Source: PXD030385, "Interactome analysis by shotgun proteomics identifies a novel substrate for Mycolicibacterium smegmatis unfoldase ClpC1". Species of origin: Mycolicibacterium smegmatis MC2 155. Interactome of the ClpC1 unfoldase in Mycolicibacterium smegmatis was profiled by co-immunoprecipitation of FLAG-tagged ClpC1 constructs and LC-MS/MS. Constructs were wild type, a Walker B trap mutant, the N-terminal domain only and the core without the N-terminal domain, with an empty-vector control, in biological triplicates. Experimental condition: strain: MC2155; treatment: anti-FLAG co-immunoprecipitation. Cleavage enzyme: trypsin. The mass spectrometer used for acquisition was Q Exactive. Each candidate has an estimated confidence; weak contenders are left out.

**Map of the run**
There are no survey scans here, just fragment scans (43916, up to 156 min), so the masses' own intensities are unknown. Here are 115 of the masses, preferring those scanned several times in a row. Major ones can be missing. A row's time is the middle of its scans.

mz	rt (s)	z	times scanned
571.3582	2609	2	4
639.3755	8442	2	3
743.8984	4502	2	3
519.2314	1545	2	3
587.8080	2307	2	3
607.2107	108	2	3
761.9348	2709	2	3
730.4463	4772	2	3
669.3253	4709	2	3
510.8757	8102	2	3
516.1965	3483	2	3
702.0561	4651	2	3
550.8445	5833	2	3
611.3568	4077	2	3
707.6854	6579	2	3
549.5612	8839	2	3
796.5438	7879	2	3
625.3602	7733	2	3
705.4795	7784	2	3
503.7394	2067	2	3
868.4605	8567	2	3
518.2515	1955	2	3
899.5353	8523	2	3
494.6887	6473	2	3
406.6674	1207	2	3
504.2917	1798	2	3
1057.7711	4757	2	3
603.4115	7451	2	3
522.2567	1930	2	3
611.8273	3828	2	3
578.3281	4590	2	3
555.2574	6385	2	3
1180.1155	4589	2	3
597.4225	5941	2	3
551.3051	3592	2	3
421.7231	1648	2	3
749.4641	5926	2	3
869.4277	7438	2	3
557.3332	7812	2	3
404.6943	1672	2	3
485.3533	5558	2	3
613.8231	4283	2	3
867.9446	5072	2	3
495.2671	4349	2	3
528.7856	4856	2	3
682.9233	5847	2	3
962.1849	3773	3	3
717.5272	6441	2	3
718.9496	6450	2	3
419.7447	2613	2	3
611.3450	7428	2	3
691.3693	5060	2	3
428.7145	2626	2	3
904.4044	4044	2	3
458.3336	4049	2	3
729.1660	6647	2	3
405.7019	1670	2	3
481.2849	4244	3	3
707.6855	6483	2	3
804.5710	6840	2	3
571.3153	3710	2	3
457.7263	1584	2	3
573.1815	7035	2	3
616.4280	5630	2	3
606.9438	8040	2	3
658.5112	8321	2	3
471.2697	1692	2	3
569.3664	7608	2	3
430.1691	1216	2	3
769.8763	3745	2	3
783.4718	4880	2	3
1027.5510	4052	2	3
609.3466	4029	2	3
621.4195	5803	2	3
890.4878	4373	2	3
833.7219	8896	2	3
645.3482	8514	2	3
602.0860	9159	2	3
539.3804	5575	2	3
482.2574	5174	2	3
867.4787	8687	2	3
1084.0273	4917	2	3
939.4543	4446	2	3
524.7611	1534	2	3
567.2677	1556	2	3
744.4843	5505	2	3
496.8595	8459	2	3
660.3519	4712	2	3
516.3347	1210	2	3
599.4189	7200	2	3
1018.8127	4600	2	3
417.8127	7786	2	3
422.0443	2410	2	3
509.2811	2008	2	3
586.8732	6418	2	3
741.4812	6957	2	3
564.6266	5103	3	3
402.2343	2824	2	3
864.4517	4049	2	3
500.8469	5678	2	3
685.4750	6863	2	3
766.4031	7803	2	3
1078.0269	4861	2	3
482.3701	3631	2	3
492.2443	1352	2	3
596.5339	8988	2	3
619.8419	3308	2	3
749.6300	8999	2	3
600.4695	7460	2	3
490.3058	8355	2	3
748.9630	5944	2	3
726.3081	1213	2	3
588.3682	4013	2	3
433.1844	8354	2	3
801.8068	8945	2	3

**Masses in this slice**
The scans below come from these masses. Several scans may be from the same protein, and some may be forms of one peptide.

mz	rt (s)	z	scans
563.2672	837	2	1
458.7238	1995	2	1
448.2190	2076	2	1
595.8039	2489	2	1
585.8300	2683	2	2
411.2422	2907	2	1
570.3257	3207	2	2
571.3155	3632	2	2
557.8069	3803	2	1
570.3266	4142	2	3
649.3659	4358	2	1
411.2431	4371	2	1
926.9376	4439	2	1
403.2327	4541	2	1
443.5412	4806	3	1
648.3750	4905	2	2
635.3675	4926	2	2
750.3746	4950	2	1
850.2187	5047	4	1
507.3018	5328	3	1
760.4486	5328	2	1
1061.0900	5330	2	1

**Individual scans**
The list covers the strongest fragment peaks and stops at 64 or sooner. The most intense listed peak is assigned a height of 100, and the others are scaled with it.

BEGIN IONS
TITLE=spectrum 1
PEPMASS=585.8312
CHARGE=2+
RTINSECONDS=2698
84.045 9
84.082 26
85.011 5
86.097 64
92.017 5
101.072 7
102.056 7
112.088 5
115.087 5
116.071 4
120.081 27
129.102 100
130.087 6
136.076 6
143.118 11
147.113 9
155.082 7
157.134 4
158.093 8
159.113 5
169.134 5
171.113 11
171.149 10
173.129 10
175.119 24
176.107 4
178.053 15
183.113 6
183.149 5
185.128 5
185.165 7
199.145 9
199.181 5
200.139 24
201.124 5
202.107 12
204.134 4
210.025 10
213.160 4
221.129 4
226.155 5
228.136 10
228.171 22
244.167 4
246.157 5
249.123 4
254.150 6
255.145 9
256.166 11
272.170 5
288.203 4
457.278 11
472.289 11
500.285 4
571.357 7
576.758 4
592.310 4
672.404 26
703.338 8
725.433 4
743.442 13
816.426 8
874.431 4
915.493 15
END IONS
Call: [+57.0215]-VVVLAQEEAR
Confidence: 0.50
Close rivals: something unlisted - 0.50
Protein: ATP-dependent Clp protease ATP-binding subunit ClpC1 (clpC1, A0R574), if the peptide is right
Fragment annotation:
E-18 immonium	84.045
L/I immonium	86.097
Q immonium	101.072
E immonium	102.056
R-17 immonium	112.088
a1	129.102
y1-17	158.093
y1	175.119
a2	228.171
y2	246.157
b2	256.166
y6	703.338
y7	816.426
y8	915.493

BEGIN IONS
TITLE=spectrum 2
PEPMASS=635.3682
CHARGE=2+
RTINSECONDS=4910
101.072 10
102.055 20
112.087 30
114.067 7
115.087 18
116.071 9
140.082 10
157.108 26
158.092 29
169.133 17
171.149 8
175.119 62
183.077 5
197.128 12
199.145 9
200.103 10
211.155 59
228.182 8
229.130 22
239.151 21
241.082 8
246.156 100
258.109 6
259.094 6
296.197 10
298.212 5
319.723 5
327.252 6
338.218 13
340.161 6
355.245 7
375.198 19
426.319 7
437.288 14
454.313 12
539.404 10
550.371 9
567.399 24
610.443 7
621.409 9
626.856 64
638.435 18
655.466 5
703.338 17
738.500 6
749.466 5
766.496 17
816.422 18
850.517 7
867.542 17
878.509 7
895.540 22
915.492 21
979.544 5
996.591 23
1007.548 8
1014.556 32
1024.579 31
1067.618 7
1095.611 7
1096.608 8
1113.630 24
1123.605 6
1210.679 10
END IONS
Call: RVVVLAQEEAR
Confidence: 0.99
Close rivals: none close
Protein: ATP-dependent Clp protease ATP-binding subunit ClpC1 (clpC1, A0R574)
Fragment annotation:
Q immonium	101.072
E immonium	102.055
R-17 immonium	112.087
y1-18	157.108
y1-17	158.092
int VV-28	171.149
y1	175.119
int VV	199.145
int AQ	200.103
a2	228.182
y2-17	229.130
b2-17	239.151
int EE-18	241.082
y2	246.156
int QE	258.109
int EE	259.094
int VVV	298.212
b6(2+)	319.723
a3	327.252
b3-17	338.218
b3	355.245
y3	375.198
a4	426.319
b4-17	437.288
b4	454.313
a5	539.404
b5-17	550.371
b5	567.399
a6	610.443
b6-17	621.409
precursor-17(2+)	626.856
b6	638.435
y6	703.338
a7	738.500
b7-17	749.466
b7	766.496
y7	816.422
a8	867.542
b8-17	878.509
b8	895.540
y8	915.492
a9	996.591
b9-17	1007.548
y9	1014.556
b9	1024.579
a10	1067.618
b10	1095.611
y10-17	1096.608
y10	1113.630

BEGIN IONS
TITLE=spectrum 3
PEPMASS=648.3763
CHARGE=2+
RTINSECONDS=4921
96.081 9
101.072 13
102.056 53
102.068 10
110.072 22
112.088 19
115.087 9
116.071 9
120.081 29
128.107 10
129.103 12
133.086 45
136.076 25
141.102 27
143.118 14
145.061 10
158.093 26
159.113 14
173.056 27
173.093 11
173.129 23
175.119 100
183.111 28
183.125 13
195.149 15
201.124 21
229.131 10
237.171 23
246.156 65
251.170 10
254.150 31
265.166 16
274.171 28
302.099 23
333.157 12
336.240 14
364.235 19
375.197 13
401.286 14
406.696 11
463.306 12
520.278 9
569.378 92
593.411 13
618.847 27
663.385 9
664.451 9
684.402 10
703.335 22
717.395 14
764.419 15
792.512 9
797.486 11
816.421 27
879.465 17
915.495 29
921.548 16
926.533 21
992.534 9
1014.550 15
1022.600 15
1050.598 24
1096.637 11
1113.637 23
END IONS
Relative to scan 2, this peptide measures about 26.02 Da heavier. Shared peaks include scan 2's y1, y2, y3, y6, y7, y8, y9 and y10. Shifted by that mass: that scan's b5 to 593.411, b6 to 664.451, b7 to 792.512, b8 to 921.548, b9 to 1050.598.
Call: [+26.0157]-RVVVLAQEEAR
Confidence: 0.90
Close rivals: none close
Protein: ATP-dependent Clp protease ATP-binding subunit ClpC1 (clpC1, A0R574)
Fragment annotation:
Q immonium	101.072
E immonium	102.056
R-17 immonium	112.088
y1-17	158.093
y1	175.119
b1	183.125
y2-17	229.131
y2	246.156
b2-17	265.166
b3-17	364.235
y3	375.197
b4-17	463.306
b5	593.411
b6	664.451
y6	703.335
b7	792.512
y7	816.421
y8	915.495
b8	921.548
y9	1014.550
a9	1022.600
b9	1050.598
y10	1113.637

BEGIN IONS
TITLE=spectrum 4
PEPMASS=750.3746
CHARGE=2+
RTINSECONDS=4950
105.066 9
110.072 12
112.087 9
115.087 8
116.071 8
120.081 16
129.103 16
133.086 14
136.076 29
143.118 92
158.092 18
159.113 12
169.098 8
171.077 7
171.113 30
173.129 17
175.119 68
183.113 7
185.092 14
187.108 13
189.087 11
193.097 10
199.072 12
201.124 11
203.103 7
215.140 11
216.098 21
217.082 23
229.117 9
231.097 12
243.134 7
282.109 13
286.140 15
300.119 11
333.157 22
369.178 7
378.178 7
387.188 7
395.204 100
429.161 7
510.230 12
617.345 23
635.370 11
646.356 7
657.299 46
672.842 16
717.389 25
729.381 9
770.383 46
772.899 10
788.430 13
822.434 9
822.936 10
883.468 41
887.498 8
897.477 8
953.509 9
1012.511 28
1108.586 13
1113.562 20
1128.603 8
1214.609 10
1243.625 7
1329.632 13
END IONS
Call: GIDTTELIFDGYR
Confidence: 0.99
Close rivals: none close
Protein: Acyl-CoA dehydrogenase (MSMEI_2156, I7G5Z0)
Fragment annotation:
R-17 immonium	112.087
F immonium	120.081
Y immonium	136.076
a2	143.118
y1-17	158.092
b2	171.113
y1	175.119
int TT-18	185.092
int DT-28	189.087
int DT-18	199.072
int ID-28	201.124
int TT	203.103
int EL-28	215.140
int DT	217.082
int ID	229.117
int TE	231.097
int EL	243.134
b3	286.140
b4-18	369.178
y3-17	378.178
b4	387.188
y3	395.204
y4	510.230
y5	657.299
y6	770.383
y7	883.468
y8	1012.511
y9	1113.562
y10	1214.609
y11	1329.632

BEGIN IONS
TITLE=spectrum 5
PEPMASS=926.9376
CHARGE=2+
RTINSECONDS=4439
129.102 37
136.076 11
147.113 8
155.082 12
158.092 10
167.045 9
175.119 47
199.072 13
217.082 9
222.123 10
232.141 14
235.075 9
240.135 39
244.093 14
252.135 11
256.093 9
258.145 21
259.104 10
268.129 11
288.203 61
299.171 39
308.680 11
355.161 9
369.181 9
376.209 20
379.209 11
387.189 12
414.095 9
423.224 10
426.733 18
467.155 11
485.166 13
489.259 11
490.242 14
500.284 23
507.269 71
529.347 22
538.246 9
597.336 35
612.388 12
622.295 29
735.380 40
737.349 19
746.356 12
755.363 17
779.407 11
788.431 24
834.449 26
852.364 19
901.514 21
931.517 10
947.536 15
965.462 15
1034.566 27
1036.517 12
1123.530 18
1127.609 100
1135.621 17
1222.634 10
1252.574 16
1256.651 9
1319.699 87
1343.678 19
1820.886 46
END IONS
Call: GAFSM[+15.9949]SEPELGSDVAAIR
Confidence: 0.90
Close rivals: none close
Protein: Acyl-CoA dehydrogenase (MSMEI_2156, I7G5Z0)
Fragment annotation:
y1-17	158.092
y1	175.119
int LGS-18	240.135
int LGS	258.145
y2	288.203
int ELGS	387.189
y10-17(2+)	507.269
y5	529.347
y14-17(2+)	737.349
y8	788.431
y9	901.514
y11	1127.609
y12	1256.651
y13	1343.678

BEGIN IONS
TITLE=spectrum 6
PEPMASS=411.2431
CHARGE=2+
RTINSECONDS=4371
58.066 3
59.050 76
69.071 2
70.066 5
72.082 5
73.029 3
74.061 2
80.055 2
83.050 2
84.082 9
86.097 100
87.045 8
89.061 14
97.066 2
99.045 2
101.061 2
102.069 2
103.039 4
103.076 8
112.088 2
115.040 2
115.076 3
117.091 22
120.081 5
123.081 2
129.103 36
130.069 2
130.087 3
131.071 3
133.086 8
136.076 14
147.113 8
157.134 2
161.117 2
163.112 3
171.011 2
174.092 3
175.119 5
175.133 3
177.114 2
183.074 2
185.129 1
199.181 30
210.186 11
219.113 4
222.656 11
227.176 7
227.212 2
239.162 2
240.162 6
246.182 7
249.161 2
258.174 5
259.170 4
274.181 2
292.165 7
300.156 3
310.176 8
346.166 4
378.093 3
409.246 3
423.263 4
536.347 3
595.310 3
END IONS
Call: LLADYKV
Confidence: 0.75
Close rivals: something unlisted - 0.25
Protein: Acyl-CoA dehydrogenase (MSMEI_2156, I7G5Z0), if the peptide is right
Fragment annotation:
V immonium	72.082
K-17 immonium	84.082
L/I immonium	86.097
Y immonium	136.076
a2	199.181
b2	227.176
y2	246.182
int LAD	300.156
y3	409.246
y5	595.310

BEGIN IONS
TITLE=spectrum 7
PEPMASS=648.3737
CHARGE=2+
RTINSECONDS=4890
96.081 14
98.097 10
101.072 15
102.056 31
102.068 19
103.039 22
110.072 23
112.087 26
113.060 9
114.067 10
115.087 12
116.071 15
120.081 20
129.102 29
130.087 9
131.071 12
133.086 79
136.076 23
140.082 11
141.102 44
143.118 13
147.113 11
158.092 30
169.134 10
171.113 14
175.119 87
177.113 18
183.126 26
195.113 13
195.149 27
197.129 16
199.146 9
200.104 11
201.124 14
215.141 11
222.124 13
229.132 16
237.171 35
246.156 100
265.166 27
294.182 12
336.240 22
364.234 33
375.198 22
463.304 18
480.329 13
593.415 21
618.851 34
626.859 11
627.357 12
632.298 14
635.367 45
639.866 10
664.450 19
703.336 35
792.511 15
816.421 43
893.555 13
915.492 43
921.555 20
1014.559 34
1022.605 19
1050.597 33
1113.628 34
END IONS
Same precursor as scan 3. Shared peaks include that scan's y1, y2, y3, y6, y7, y8, y9 and y10.
Call: [+26.0157]-RVVVLAQEEAR
Confidence: 0.90
Close rivals: none close
Protein: ATP-dependent Clp protease ATP-binding subunit ClpC1 (clpC1, A0R574)
Fragment annotation:
Q immonium	101.072
E immonium	102.056
R-17 immonium	112.087
y1-17	158.092
y1	175.119
b1	183.126
int VV	199.146
int AQ	200.104
y2-17	229.132
y2	246.156
b2-17	265.166
b3-17	364.234
y3	375.198
b4-17	463.304
b4	480.329
b5	593.415
y5	632.298
precursor-17(2+)	639.866
b6	664.450
y6	703.336
b7	792.511
y7	816.421
a8	893.555
y8	915.492
b8	921.555
y9	1014.559
a9	1022.605
b9	1050.597
y10	1113.628

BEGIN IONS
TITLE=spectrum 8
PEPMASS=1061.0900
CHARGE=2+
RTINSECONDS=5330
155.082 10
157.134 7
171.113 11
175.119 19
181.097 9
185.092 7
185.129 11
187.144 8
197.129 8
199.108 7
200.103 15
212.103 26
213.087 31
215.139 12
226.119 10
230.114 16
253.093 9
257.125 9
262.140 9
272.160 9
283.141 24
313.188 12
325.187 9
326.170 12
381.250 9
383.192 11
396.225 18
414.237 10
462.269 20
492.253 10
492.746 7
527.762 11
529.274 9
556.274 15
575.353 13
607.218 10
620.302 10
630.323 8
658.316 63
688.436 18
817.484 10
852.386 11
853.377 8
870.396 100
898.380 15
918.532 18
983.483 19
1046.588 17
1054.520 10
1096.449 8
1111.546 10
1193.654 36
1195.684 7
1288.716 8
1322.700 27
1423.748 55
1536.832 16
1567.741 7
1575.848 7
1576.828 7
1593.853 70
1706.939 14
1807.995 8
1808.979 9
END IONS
Call: LAQTLGLTEFQTEIISTVR isolated at M+1
Confidence: 0.99
Close rivals: none close
Protein: Acyl-CoA dehydrogenase (MSMEI_2156, I7G5Z0)
Fragment annotation:
a2	157.134
y1	175.119
b2	185.129
int TLG	272.160
b3	313.188
b4-18	396.225
b4	414.237
y4	462.269
y5	575.353
y6	688.436
y7	817.484
y8	918.532
y9	1046.588
y10	1193.654
y11	1322.700
y12	1423.748
y13	1536.832
y14-18	1575.848
y14-17	1576.828
y14	1593.853
y15	1706.939
y16	1807.995

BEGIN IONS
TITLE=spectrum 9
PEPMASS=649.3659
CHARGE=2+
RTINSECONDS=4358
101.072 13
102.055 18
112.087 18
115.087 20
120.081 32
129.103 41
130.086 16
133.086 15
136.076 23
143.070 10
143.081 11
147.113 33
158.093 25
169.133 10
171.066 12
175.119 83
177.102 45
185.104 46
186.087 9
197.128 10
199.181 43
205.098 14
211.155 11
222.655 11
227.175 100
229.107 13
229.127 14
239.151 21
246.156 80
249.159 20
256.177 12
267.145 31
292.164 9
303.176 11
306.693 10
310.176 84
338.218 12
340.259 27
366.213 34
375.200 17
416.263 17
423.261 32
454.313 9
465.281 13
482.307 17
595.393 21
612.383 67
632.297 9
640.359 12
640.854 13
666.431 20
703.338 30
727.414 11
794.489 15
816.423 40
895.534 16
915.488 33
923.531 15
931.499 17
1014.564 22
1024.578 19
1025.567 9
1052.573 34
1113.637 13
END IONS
Against scan 2, this peptide measures about 28.00 Da heavier. Recurring here: that scan's y1, y2, y3, y6, y7, y8, y9 and y10. Moved by the same mass: scan 2's b4 to 482.307, b5 to 595.393, b6 to 666.431, b7 to 794.489, b8 to 923.531.
Call: [+27.9949]-RVVVLAQEEAR
Confidence: 0.90
Close rivals: none close
Protein: ATP-dependent Clp protease ATP-binding subunit ClpC1 (clpC1, A0R574)
Fragment annotation:
Q immonium	101.072
E immonium	102.055
R-17 immonium	112.087
y1-17	158.093
y1	175.119
b1	185.104
y2-17	229.127
y2	246.156
a2	256.177
b2-17	267.145
b3-17	366.213
y3	375.200
a4	454.313
b4-17	465.281
b4	482.307
b5	595.393
y5	632.297
precursor-18(2+)	640.359
precursor-17(2+)	640.854
b6	666.431
y6	703.338
b7	794.489
y7	816.423
a8	895.534
y8	915.488
b8	923.531
y9	1014.564
a9	1024.578
b9	1052.573
y10	1113.637

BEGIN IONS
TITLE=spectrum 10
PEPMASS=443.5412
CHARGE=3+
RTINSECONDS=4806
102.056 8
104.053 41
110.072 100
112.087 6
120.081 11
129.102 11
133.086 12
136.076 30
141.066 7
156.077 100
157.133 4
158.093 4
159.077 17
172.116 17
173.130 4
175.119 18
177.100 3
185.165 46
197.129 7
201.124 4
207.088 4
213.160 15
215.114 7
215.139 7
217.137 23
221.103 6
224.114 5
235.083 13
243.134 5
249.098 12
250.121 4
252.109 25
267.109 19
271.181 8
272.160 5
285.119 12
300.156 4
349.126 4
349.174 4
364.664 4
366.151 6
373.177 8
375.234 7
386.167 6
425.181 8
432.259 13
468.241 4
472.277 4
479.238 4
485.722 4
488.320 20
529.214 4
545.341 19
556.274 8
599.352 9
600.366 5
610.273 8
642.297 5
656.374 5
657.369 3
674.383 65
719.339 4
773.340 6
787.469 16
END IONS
Call: MLNHNYIGTEH
Confidence: 0.99
Close rivals: none close
Protein: ATP-dependent Clp protease ATP-binding subunit ClpC1 (clpC1, A0R574)
Fragment annotation:
E immonium	102.056
M immonium	104.053
H immonium	110.072
Y immonium	136.076
int GT-18	141.066
y1	156.077
int GT	159.077
a2	217.137
int NH-28	224.114
int NH	252.109
y2-18	267.109
int IGT	272.160
y2	285.119
int NHN	366.151
y3	386.167
y4-18	425.181
int LNHN	479.238
y8(2+)	485.722
int NHNY	529.214
y5	556.274
b5	610.273
y6	719.339
b6	773.340

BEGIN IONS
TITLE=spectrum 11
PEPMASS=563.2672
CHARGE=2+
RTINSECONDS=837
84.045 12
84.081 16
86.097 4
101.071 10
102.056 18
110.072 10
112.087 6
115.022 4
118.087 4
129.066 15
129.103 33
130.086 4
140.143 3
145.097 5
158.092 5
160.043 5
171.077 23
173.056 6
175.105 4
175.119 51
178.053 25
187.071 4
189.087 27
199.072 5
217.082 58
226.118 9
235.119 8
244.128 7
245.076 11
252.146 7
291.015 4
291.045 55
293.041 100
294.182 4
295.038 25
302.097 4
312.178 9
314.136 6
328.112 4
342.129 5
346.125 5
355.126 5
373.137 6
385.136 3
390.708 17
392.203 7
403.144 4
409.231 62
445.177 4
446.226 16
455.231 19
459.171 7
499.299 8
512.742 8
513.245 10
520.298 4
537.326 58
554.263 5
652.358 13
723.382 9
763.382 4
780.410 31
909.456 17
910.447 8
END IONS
Call: TDEGADKPHR
Confidence: 0.99
Close rivals: none close
Protein: Acyl-CoA dehydrogenase (MSMEI_2156, I7G5Z0)
Fragment annotation:
E-18 immonium	84.045
K-17 immonium	84.081
int GA-28	101.071
E immonium	102.056
H immonium	110.072
R-17 immonium	112.087
int GA	129.066
y1-17	158.092
y1	175.119
int EG	187.071
a2	189.087
b2-18	199.072
b2	217.082
int PH	235.119
int DK	244.128
int DE	245.076
int DEG	302.097
y2	312.178
b3-18	328.112
b3	346.125
int DEGA	373.137
b4-18	385.136
y7(2+)	390.708
y3-17	392.203
b4	403.144
y3	409.231
y8-18(2+)	446.226
y8(2+)	455.231
y9(2+)	512.742
y9(2+) isotope	513.245
y4-17	520.298
y4	537.326
precursor-18(2+)	554.263
y5	652.358
y7-17	763.382
y7	780.410
y8	909.456

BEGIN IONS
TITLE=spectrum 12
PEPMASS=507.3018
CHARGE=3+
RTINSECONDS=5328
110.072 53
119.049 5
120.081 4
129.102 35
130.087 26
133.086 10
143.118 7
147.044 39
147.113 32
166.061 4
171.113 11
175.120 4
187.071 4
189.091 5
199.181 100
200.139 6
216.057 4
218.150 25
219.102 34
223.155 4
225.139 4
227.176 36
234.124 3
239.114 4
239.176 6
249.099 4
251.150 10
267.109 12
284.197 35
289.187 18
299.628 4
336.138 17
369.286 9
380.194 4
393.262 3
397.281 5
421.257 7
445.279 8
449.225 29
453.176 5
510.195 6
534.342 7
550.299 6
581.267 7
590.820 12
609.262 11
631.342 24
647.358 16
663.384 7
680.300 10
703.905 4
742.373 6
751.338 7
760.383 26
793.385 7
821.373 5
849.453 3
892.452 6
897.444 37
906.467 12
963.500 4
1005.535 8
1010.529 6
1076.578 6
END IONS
Call: ILLGLIHEGEGVAAK
Confidence: 0.99
Close rivals: none close
Protein: ATP-dependent Clp protease ATP-binding subunit ClpC1 (clpC1, A0R574)
Fragment annotation:
H immonium	110.072
y1-18	129.102
y1-17	130.087
int LG-28	143.118
y1	147.113
int LG	171.113
int EG	187.071
a2	199.181
y2-18	200.139
y2	218.150
int IH-28	223.155
b2	227.176
int HE-28	239.114
int HE-18	249.099
int IH	251.150
int HE	267.109
int LLG	284.197
y3	289.187
a4	369.286
int IHE	380.194
b4	397.281
int GLIH	421.257
y5	445.279
y9(2+)	449.225
int HEGE	453.176
y12(2+)	590.820
y7	631.342
y13(2+)	647.358
y14(2+)	703.905
y8-18	742.373
y8	760.383
y9	897.444
y10	1010.529

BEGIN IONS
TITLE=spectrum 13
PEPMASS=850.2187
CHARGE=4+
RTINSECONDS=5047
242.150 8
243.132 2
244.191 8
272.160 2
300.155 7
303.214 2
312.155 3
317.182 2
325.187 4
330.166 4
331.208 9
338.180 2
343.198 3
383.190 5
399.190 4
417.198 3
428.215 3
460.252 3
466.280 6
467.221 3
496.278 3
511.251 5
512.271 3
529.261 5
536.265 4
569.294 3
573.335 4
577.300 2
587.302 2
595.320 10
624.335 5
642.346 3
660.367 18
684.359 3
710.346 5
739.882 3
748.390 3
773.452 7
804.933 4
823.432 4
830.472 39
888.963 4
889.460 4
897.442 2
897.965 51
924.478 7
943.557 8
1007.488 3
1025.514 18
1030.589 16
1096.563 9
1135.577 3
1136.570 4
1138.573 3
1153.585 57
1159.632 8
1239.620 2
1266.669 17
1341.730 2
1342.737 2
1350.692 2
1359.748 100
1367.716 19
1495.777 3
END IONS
Call: IGTEHILLGLIHEGEGVAAKSLESLGISLEGVR
Confidence: 0.90
Close rivals: none close
Protein: ATP-dependent Clp protease ATP-binding subunit ClpC1 (clpC1, A0R574)
Fragment annotation:
int VAA	242.150
int LE	243.132
b3	272.160
int LEG	300.155
int SLE-18	312.155
int SLE	330.166
y3	331.208
b4-18	383.190
int SLES	417.198
y4	460.252
y5	573.335
y6	660.367
y7	773.452
y8	830.472
y9	943.557
y10	1030.589
y11	1159.632
y13-18	1341.730
y13-18 isotope	1342.737
y13	1359.748

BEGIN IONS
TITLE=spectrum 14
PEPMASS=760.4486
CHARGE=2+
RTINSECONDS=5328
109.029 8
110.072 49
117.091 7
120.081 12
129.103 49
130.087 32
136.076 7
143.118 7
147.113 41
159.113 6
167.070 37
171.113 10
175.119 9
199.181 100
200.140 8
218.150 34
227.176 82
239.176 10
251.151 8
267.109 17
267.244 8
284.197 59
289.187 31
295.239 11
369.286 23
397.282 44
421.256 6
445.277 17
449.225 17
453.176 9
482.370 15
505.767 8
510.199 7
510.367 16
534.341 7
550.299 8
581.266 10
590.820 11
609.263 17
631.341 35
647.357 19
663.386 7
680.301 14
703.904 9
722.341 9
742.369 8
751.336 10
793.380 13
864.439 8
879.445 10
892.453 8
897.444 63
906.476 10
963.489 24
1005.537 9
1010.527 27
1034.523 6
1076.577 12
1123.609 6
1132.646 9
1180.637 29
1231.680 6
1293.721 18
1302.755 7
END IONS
The same neutral mass as scan 12, at another charge and at about the same time. The peaks in common include that scan's y5, y7, y9, y9(2+), y10, y12(2+), y13(2+) and y14(2+).
Call: ILLGLIHEGEGVAAK
Confidence: 0.99
Close rivals: none close
Protein: ATP-dependent Clp protease ATP-binding subunit ClpC1 (clpC1, A0R574)
Fragment annotation:
H immonium	110.072
y1-18	129.103
y1-17	130.087
int LG-28	143.118
y1	147.113
int LG	171.113
a2	199.181
y2-18	200.140
y2	218.150
b2	227.176
int IH	251.151
int HE	267.109
int LLG	284.197
y3	289.187
a4	369.286
b4	397.282
int GLIH	421.256
y5	445.277
y9(2+)	449.225
int HEGE	453.176
a5	482.370
y10(2+)	505.767
b5	510.367
y12(2+)	590.820
y7	631.341
y13(2+)	647.357
y14(2+)	703.904
y8-18	742.369
y9	897.444
y10	1010.527
y11	1123.609
b11	1132.646
y12	1180.637
y13	1293.721

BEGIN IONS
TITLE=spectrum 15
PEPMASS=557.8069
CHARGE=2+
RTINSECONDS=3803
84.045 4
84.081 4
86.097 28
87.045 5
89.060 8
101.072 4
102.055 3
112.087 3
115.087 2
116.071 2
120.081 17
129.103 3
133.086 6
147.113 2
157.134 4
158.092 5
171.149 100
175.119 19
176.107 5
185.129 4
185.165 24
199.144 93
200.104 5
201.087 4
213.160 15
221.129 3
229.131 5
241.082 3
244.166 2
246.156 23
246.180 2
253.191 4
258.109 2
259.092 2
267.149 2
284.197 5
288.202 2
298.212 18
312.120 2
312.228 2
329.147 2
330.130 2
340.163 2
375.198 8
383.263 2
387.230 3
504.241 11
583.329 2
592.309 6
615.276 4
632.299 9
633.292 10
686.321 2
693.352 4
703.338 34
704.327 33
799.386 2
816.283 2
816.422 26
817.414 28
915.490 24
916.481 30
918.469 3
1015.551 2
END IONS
Call: VVVLAQEEAR isolated at M+1
Confidence: 0.40
Close rivals: VVVLAQ[+0.9840]EEAR - 0.35; something unlisted - 0.25
The extra dalton could be deamidation or an isotope peak.
Protein: ATP-dependent Clp protease ATP-binding subunit ClpC1 (clpC1, A0R574), if the peptide is right
Fragment annotation under the best match:
E-18 immonium	84.045
L/I immonium	86.097
Q immonium	101.072
E immonium	102.055
R-17 immonium	112.087
int LA-28	157.134
y1-17	158.092
a2	171.149
y1	175.119
int LA	185.129
int VL-28	185.165
b2	199.144
int AQ	200.104
int EA	201.087
int VL	213.160
y2-17	229.131
int EE-18	241.082
y2	246.156
int QE	258.109
int EE	259.092
int VLA	284.197
b3	298.212
int EEA-18	312.120
int VVL	312.228
int AQE	329.147
int EEA	330.130
y3	375.198
int VVLA	383.263
y4	504.241
y5-17	615.276
y5	632.299
y6	703.338
y7	816.422
y8	915.490

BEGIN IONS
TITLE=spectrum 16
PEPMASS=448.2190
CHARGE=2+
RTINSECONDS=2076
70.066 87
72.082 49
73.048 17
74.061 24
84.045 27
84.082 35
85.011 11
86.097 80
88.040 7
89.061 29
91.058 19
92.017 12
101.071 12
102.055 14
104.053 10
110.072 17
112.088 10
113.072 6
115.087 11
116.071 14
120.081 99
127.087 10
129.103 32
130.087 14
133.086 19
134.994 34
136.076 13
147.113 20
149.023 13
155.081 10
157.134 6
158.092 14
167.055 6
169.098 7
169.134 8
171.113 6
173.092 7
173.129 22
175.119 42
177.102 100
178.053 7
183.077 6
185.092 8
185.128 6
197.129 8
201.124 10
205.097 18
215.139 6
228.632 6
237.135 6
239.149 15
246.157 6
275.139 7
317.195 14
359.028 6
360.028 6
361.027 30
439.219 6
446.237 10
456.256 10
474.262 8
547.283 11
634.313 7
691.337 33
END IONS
Call: GFGSTEAAR
Confidence: 0.99
Close rivals: none close
Protein: Hydrogenase-2, large subunit (hybC, A0QUM7)
Fragment annotation:
T immonium	74.061
E-18 immonium	84.045
E immonium	102.055
R-17 immonium	112.088
F immonium	120.081
y1-17	158.092
y1	175.119
a2	177.102
b2	205.097
y2	246.157
y3	317.195
precursor-18(2+)	439.219
y4	446.237
y5	547.283
y6	634.313
y7	691.337

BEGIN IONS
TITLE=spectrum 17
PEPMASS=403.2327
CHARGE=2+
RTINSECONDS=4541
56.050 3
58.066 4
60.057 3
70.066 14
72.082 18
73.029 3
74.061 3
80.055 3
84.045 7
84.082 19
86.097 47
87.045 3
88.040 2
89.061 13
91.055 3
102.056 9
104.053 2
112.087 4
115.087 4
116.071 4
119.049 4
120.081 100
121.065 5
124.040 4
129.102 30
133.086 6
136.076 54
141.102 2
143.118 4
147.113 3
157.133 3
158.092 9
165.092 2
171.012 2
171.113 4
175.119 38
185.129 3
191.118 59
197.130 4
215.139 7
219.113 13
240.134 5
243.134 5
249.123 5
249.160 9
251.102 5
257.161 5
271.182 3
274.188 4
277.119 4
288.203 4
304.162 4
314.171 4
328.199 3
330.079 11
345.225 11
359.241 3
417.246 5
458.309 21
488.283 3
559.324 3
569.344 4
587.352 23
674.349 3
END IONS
Call: AFELAVR
Confidence: 0.99
Close rivals: none close
Protein: Acyl-CoA dehydrogenase (MSMEI_2156, I7G5Z0)
Fragment annotation:
V immonium	72.082
E-18 immonium	84.045
L/I immonium	86.097
E immonium	102.056
R-17 immonium	112.087
F immonium	120.081
int AV-28	143.118
int LA-28	157.133
y1-17	158.092
int AV	171.113
y1	175.119
int LA	185.129
a2	191.118
int EL-28	215.139
b2	219.113
int EL	243.134
int FE-28	249.123
y2-17	257.161
y2	274.188
int FE	277.119
int ELA	314.171
y3-17	328.199
y3	345.225
y4	458.309
y5-18	569.344
y5	587.352
Probable second peptide in the scan: YIEKDAALER [z=3] - y2 304.162, y3 417.246, y4 488.283, y5 559.324, y6 674.349

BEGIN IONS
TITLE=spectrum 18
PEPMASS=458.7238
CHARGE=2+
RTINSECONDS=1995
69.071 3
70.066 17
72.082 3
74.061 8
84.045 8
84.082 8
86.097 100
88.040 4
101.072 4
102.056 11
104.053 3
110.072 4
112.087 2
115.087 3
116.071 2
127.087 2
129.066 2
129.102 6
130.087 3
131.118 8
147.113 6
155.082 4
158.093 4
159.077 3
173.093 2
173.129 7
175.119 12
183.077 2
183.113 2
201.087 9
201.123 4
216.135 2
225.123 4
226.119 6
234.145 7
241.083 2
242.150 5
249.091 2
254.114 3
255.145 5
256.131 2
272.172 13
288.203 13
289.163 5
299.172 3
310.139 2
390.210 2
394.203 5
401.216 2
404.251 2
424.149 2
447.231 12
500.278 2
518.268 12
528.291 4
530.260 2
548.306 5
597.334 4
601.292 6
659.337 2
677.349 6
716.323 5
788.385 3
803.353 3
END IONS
Call: LSDAEEPR
Confidence: 0.99
Close rivals: none close
Protein: Galactofuranosyltransferase GlfT2 (glfT2, A0R628)
Fragment annotation:
P immonium	70.066
E-18 immonium	84.045
L/I immonium	86.097
D immonium	88.040
E immonium	102.056
R-17 immonium	112.087
y1-17	158.093
int AE-28	173.093
a2	173.129
y1	175.119
int AE-18	183.077
b2-18	183.113
int AE	201.087
b2	201.123
y2-17	255.145
y2	272.172
y3	401.216
y4	530.260
y5	601.292
y6	716.323
y7	803.353

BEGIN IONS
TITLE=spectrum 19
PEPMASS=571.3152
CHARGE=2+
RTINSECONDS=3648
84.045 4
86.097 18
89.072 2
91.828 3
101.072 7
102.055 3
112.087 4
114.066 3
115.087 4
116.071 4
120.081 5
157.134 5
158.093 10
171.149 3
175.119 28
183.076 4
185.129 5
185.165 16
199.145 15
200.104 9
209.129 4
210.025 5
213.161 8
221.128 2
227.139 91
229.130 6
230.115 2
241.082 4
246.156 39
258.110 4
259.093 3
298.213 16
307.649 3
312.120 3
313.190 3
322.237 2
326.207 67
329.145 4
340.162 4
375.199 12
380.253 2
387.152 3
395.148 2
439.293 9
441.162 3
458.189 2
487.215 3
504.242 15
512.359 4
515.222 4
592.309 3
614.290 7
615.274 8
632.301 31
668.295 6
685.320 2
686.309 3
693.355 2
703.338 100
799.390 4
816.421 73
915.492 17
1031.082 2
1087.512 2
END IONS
Against scan 9, the neutral mass is about 156.10 Da lighter. The peaks in common include scan 9's y1, y2, y3, y5, y6, y7 and y8. Shifted by that mass: scan 9's b4 to 326.207 (b3 here), b5 to 439.293 (b4 here).
Call: [+27.9949]-VVVLAQEEAR
Confidence: 0.90
Close rivals: none close
Protein: ATP-dependent Clp protease ATP-binding subunit ClpC1 (clpC1, A0R574)
Fragment annotation:
E-18 immonium	84.045
L/I immonium	86.097
Q immonium	101.072
E immonium	102.055
R-17 immonium	112.087
int LA-28	157.134
y1-17	158.093
y1	175.119
int LA	185.129
int VL-28	185.165
a2	199.145
int AQ	200.104
b2-18	209.129
int VL	213.161
b2	227.139
y2-17	229.130
int QE-28	230.115
int EE-18	241.082
y2	246.156
int QE	258.110
int EE	259.093
a3	298.213
y5-18(2+)	307.649
int LAQ	313.190
b3	326.207
int AQE	329.145
y3	375.199
int QEE	387.152
b4	439.293
int AQEE	458.189
y4-17	487.215
y4	504.242
y5-18	614.290
y5-17	615.274
y5	632.301
y6-18	685.320
y6-17	686.309
y6	703.338
y7-17	799.390
y7	816.421
y8	915.492

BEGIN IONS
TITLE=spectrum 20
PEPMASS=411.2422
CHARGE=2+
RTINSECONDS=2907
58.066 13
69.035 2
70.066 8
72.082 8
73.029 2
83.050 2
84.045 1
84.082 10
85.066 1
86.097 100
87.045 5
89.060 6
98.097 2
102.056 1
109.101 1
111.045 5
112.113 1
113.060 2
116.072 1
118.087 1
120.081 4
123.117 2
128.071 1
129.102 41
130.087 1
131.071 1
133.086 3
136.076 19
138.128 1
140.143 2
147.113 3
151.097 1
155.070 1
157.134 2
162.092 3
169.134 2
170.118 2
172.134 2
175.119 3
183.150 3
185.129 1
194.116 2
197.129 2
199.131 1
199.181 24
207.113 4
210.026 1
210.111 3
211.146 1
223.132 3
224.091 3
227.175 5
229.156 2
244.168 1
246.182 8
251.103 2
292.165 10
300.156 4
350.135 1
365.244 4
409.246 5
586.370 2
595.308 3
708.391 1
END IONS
Call: LLADYKV
Confidence: 0.98
Close rivals: none close
Protein: Acyl-CoA dehydrogenase (MSMEI_2156, I7G5Z0)
Fragment annotation:
V immonium	72.082
K-17 immonium	84.082
L/I immonium	86.097
y1	118.087
Y immonium	136.076
int LA-28	157.134
int LA	185.129
a2	199.181
b2	227.175
y2-17	229.156
y2	246.182
int YK	292.165
int LAD	300.156
int ADY	350.135
y3	409.246
y5	595.308
y6	708.391

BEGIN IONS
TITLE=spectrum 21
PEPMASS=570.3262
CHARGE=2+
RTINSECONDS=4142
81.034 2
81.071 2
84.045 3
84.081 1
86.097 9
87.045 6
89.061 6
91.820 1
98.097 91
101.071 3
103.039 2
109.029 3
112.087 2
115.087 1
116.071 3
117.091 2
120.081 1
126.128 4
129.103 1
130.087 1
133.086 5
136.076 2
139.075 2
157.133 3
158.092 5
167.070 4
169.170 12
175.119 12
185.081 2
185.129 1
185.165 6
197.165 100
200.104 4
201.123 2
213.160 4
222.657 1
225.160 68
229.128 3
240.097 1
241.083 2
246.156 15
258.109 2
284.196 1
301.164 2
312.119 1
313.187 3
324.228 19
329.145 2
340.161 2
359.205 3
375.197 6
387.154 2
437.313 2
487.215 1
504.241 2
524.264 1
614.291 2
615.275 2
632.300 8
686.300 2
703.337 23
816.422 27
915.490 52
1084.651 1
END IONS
Relative to scan 7, the neutral mass is about 156.10 Da lighter. The peaks in common include that scan's y1, y2, y3, y5, y6, y7 and y8. Moved by the same mass: scan 7's b4 to 324.228 (b3 here), b5 to 437.313 (b4 here).
Call: [+26.0157]-VVVLAQEEAR
Confidence: 0.85
Close rivals: something unlisted - 0.15
Protein: ATP-dependent Clp protease ATP-binding subunit ClpC1 (clpC1, A0R574)
Fragment annotation:
E-18 immonium	84.045
L/I immonium	86.097
a1	98.097
Q immonium	101.071
R-17 immonium	112.087
int LA-28	157.133
y1-17	158.092
y1	175.119
int LA	185.129
int VL-28	185.165
a2	197.165
int AQ	200.104
int VL	213.160
b2	225.160
y2-17	229.128
int QE-18	240.097
y2	246.156
int QE	258.109
int VLA	284.196
int LAQ	313.187
b3	324.228
int AQE	329.145
y3	375.197
int QEE	387.154
b4	437.313
y4-17	487.215
y4	504.241
y5-18	614.291
y5-17	615.275
y5	632.300
y6	703.337
y7	816.422
y8	915.490

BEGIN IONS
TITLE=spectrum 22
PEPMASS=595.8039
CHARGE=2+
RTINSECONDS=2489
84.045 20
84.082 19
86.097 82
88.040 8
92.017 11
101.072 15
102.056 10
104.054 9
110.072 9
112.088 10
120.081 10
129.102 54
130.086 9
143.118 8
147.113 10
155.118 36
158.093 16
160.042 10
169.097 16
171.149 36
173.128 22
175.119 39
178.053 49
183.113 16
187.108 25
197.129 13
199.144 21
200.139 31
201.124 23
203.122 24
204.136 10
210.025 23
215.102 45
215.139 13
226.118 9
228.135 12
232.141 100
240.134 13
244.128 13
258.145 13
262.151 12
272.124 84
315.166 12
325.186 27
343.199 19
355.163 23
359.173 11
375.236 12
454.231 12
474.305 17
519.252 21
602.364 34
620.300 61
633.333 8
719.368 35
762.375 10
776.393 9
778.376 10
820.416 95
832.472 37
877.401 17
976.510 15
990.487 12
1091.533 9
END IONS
Call: VDGVTVTTADGR
Confidence: 0.99
Close rivals: none close
Protein: Galactofuranosyltransferase GlfT2 (glfT2, A0R628)
Fragment annotation:
D immonium	88.040
R-17 immonium	112.088
y1-17	158.093
y1	175.119
a2	187.108
b2	215.102
y2	232.141
int GVT-18	240.134
a3	244.128
int GVT	258.145
b3	272.124
b5-18	454.231
y5	519.252
y6	620.300
y7	719.368
y8	820.416
y10	976.510
y11	1091.533
Probable second peptide in the scan: VVIDETSGNVR [z=2] - b2 199.144, y6 633.333, y7 762.375, y8 877.401, y9 990.487

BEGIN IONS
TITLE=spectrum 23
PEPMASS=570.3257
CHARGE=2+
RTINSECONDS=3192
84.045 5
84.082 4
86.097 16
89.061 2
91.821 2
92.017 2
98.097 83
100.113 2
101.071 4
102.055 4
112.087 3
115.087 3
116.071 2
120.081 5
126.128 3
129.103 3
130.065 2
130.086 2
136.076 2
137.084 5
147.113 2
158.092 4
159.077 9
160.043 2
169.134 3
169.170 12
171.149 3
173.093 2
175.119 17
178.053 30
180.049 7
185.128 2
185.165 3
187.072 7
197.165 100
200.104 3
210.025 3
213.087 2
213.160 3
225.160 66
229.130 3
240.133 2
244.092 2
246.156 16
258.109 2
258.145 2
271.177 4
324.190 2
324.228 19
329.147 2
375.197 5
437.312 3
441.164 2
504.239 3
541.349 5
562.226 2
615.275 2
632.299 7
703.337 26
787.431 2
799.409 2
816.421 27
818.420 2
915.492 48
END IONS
The same precursor as scan 21, but 16 min earlier. Shared peaks include that scan's y1, y2, y3, y4, y5, y6, y7 and y8.
Call: [+26.0157]-VVVLAQEEAR
Confidence: 0.85
Close rivals: something unlisted - 0.15
Protein: ATP-dependent Clp protease ATP-binding subunit ClpC1 (clpC1, A0R574)
Fragment annotation:
E-18 immonium	84.045
L/I immonium	86.097
a1	98.097
Q immonium	101.071
E immonium	102.055
R-17 immonium	112.087
y1-17	158.092
y1	175.119
int LA	185.128
int VL-28	185.165
a2	197.165
int AQ	200.104
int VL	213.160
b2	225.160
y2-17	229.130
y2	246.156
int QE	258.109
b3	324.228
int AQE	329.147
y3	375.197
b4	437.312
y4	504.239
y5-17	615.275
y5	632.299
y6	703.337
y7	816.421
y8	915.492

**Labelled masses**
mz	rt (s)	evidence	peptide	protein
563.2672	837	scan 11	TDEGADKPHR	Acyl-CoA dehydrogenase (I7G5Z0)
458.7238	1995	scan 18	LSDAEEPR	glfT2
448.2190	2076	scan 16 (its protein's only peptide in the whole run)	GFGSTEAAR	hybC (rests on one peptide)
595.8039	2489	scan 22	VDGVTVTTADGR	glfT2
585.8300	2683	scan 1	[+57.0215]-VVVLAQEEAR (uncertain)	clpC1, if the peptide is right
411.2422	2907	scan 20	LLADYKV	Acyl-CoA dehydrogenase (I7G5Z0)
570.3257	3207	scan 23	[+26.0157]-VVVLAQEEAR	clpC1
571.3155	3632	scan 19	[+27.9949]-VVVLAQEEAR	clpC1
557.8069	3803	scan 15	VVVLAQEEAR isolated at M+1 (only a guess)	clpC1, if the peptide is right
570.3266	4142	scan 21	[+26.0157]-VVVLAQEEAR	clpC1
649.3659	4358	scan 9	[+27.9949]-RVVVLAQEEAR	clpC1
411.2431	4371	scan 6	LLADYKV (uncertain)	Acyl-CoA dehydrogenase (I7G5Z0), if the peptide is right
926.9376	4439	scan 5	GAFSM[+15.9949]SEPELGSDVAAIR	Acyl-CoA dehydrogenase (I7G5Z0)
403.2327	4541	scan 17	AFELAVR	Acyl-CoA dehydrogenase (I7G5Z0)
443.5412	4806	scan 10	MLNHNYIGTEH	clpC1
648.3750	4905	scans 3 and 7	[+26.0157]-RVVVLAQEEAR	clpC1
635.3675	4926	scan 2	RVVVLAQEEAR	clpC1
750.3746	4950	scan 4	GIDTTELIFDGYR	Acyl-CoA dehydrogenase (I7G5Z0)
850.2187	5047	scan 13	IGTEHILLGLIHEGEGVAAKSLESLGISLEGVR	clpC1
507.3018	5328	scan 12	ILLGLIHEGEGVAAK	clpC1
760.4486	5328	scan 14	ILLGLIHEGEGVAAK	clpC1
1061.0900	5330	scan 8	LAQTLGLTEFQTEIISTVR isolated at M+1	Acyl-CoA dehydrogenase (I7G5Z0)

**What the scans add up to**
- Scans 2, 3, 7, 9, 10, 12, 13, 14, 19, 21 and 23: 5 peptides of ATP-dependent Clp protease ATP-binding subunit ClpC1 (clpC1, A0R574). These scans cover residues 11-60 of its 848 residues. Scans 1 and 15 may belong here too.
- Scans 4, 5, 8, 11, 17 and 20: 6 peptides of Acyl-CoA dehydrogenase (MSMEI_2156, I7G5Z0). These scans cover residues 4-22, 125-142, 177-186, 219-231, 271-277 and 391-397 of its 397 residues. Scan 6 may belong here too.
- Scans 18 and 22: 2 peptides of Galactofuranosyltransferase GlfT2 (glfT2, A0R628). These scans cover residues 337-344 and 571-582 of its 646 residues.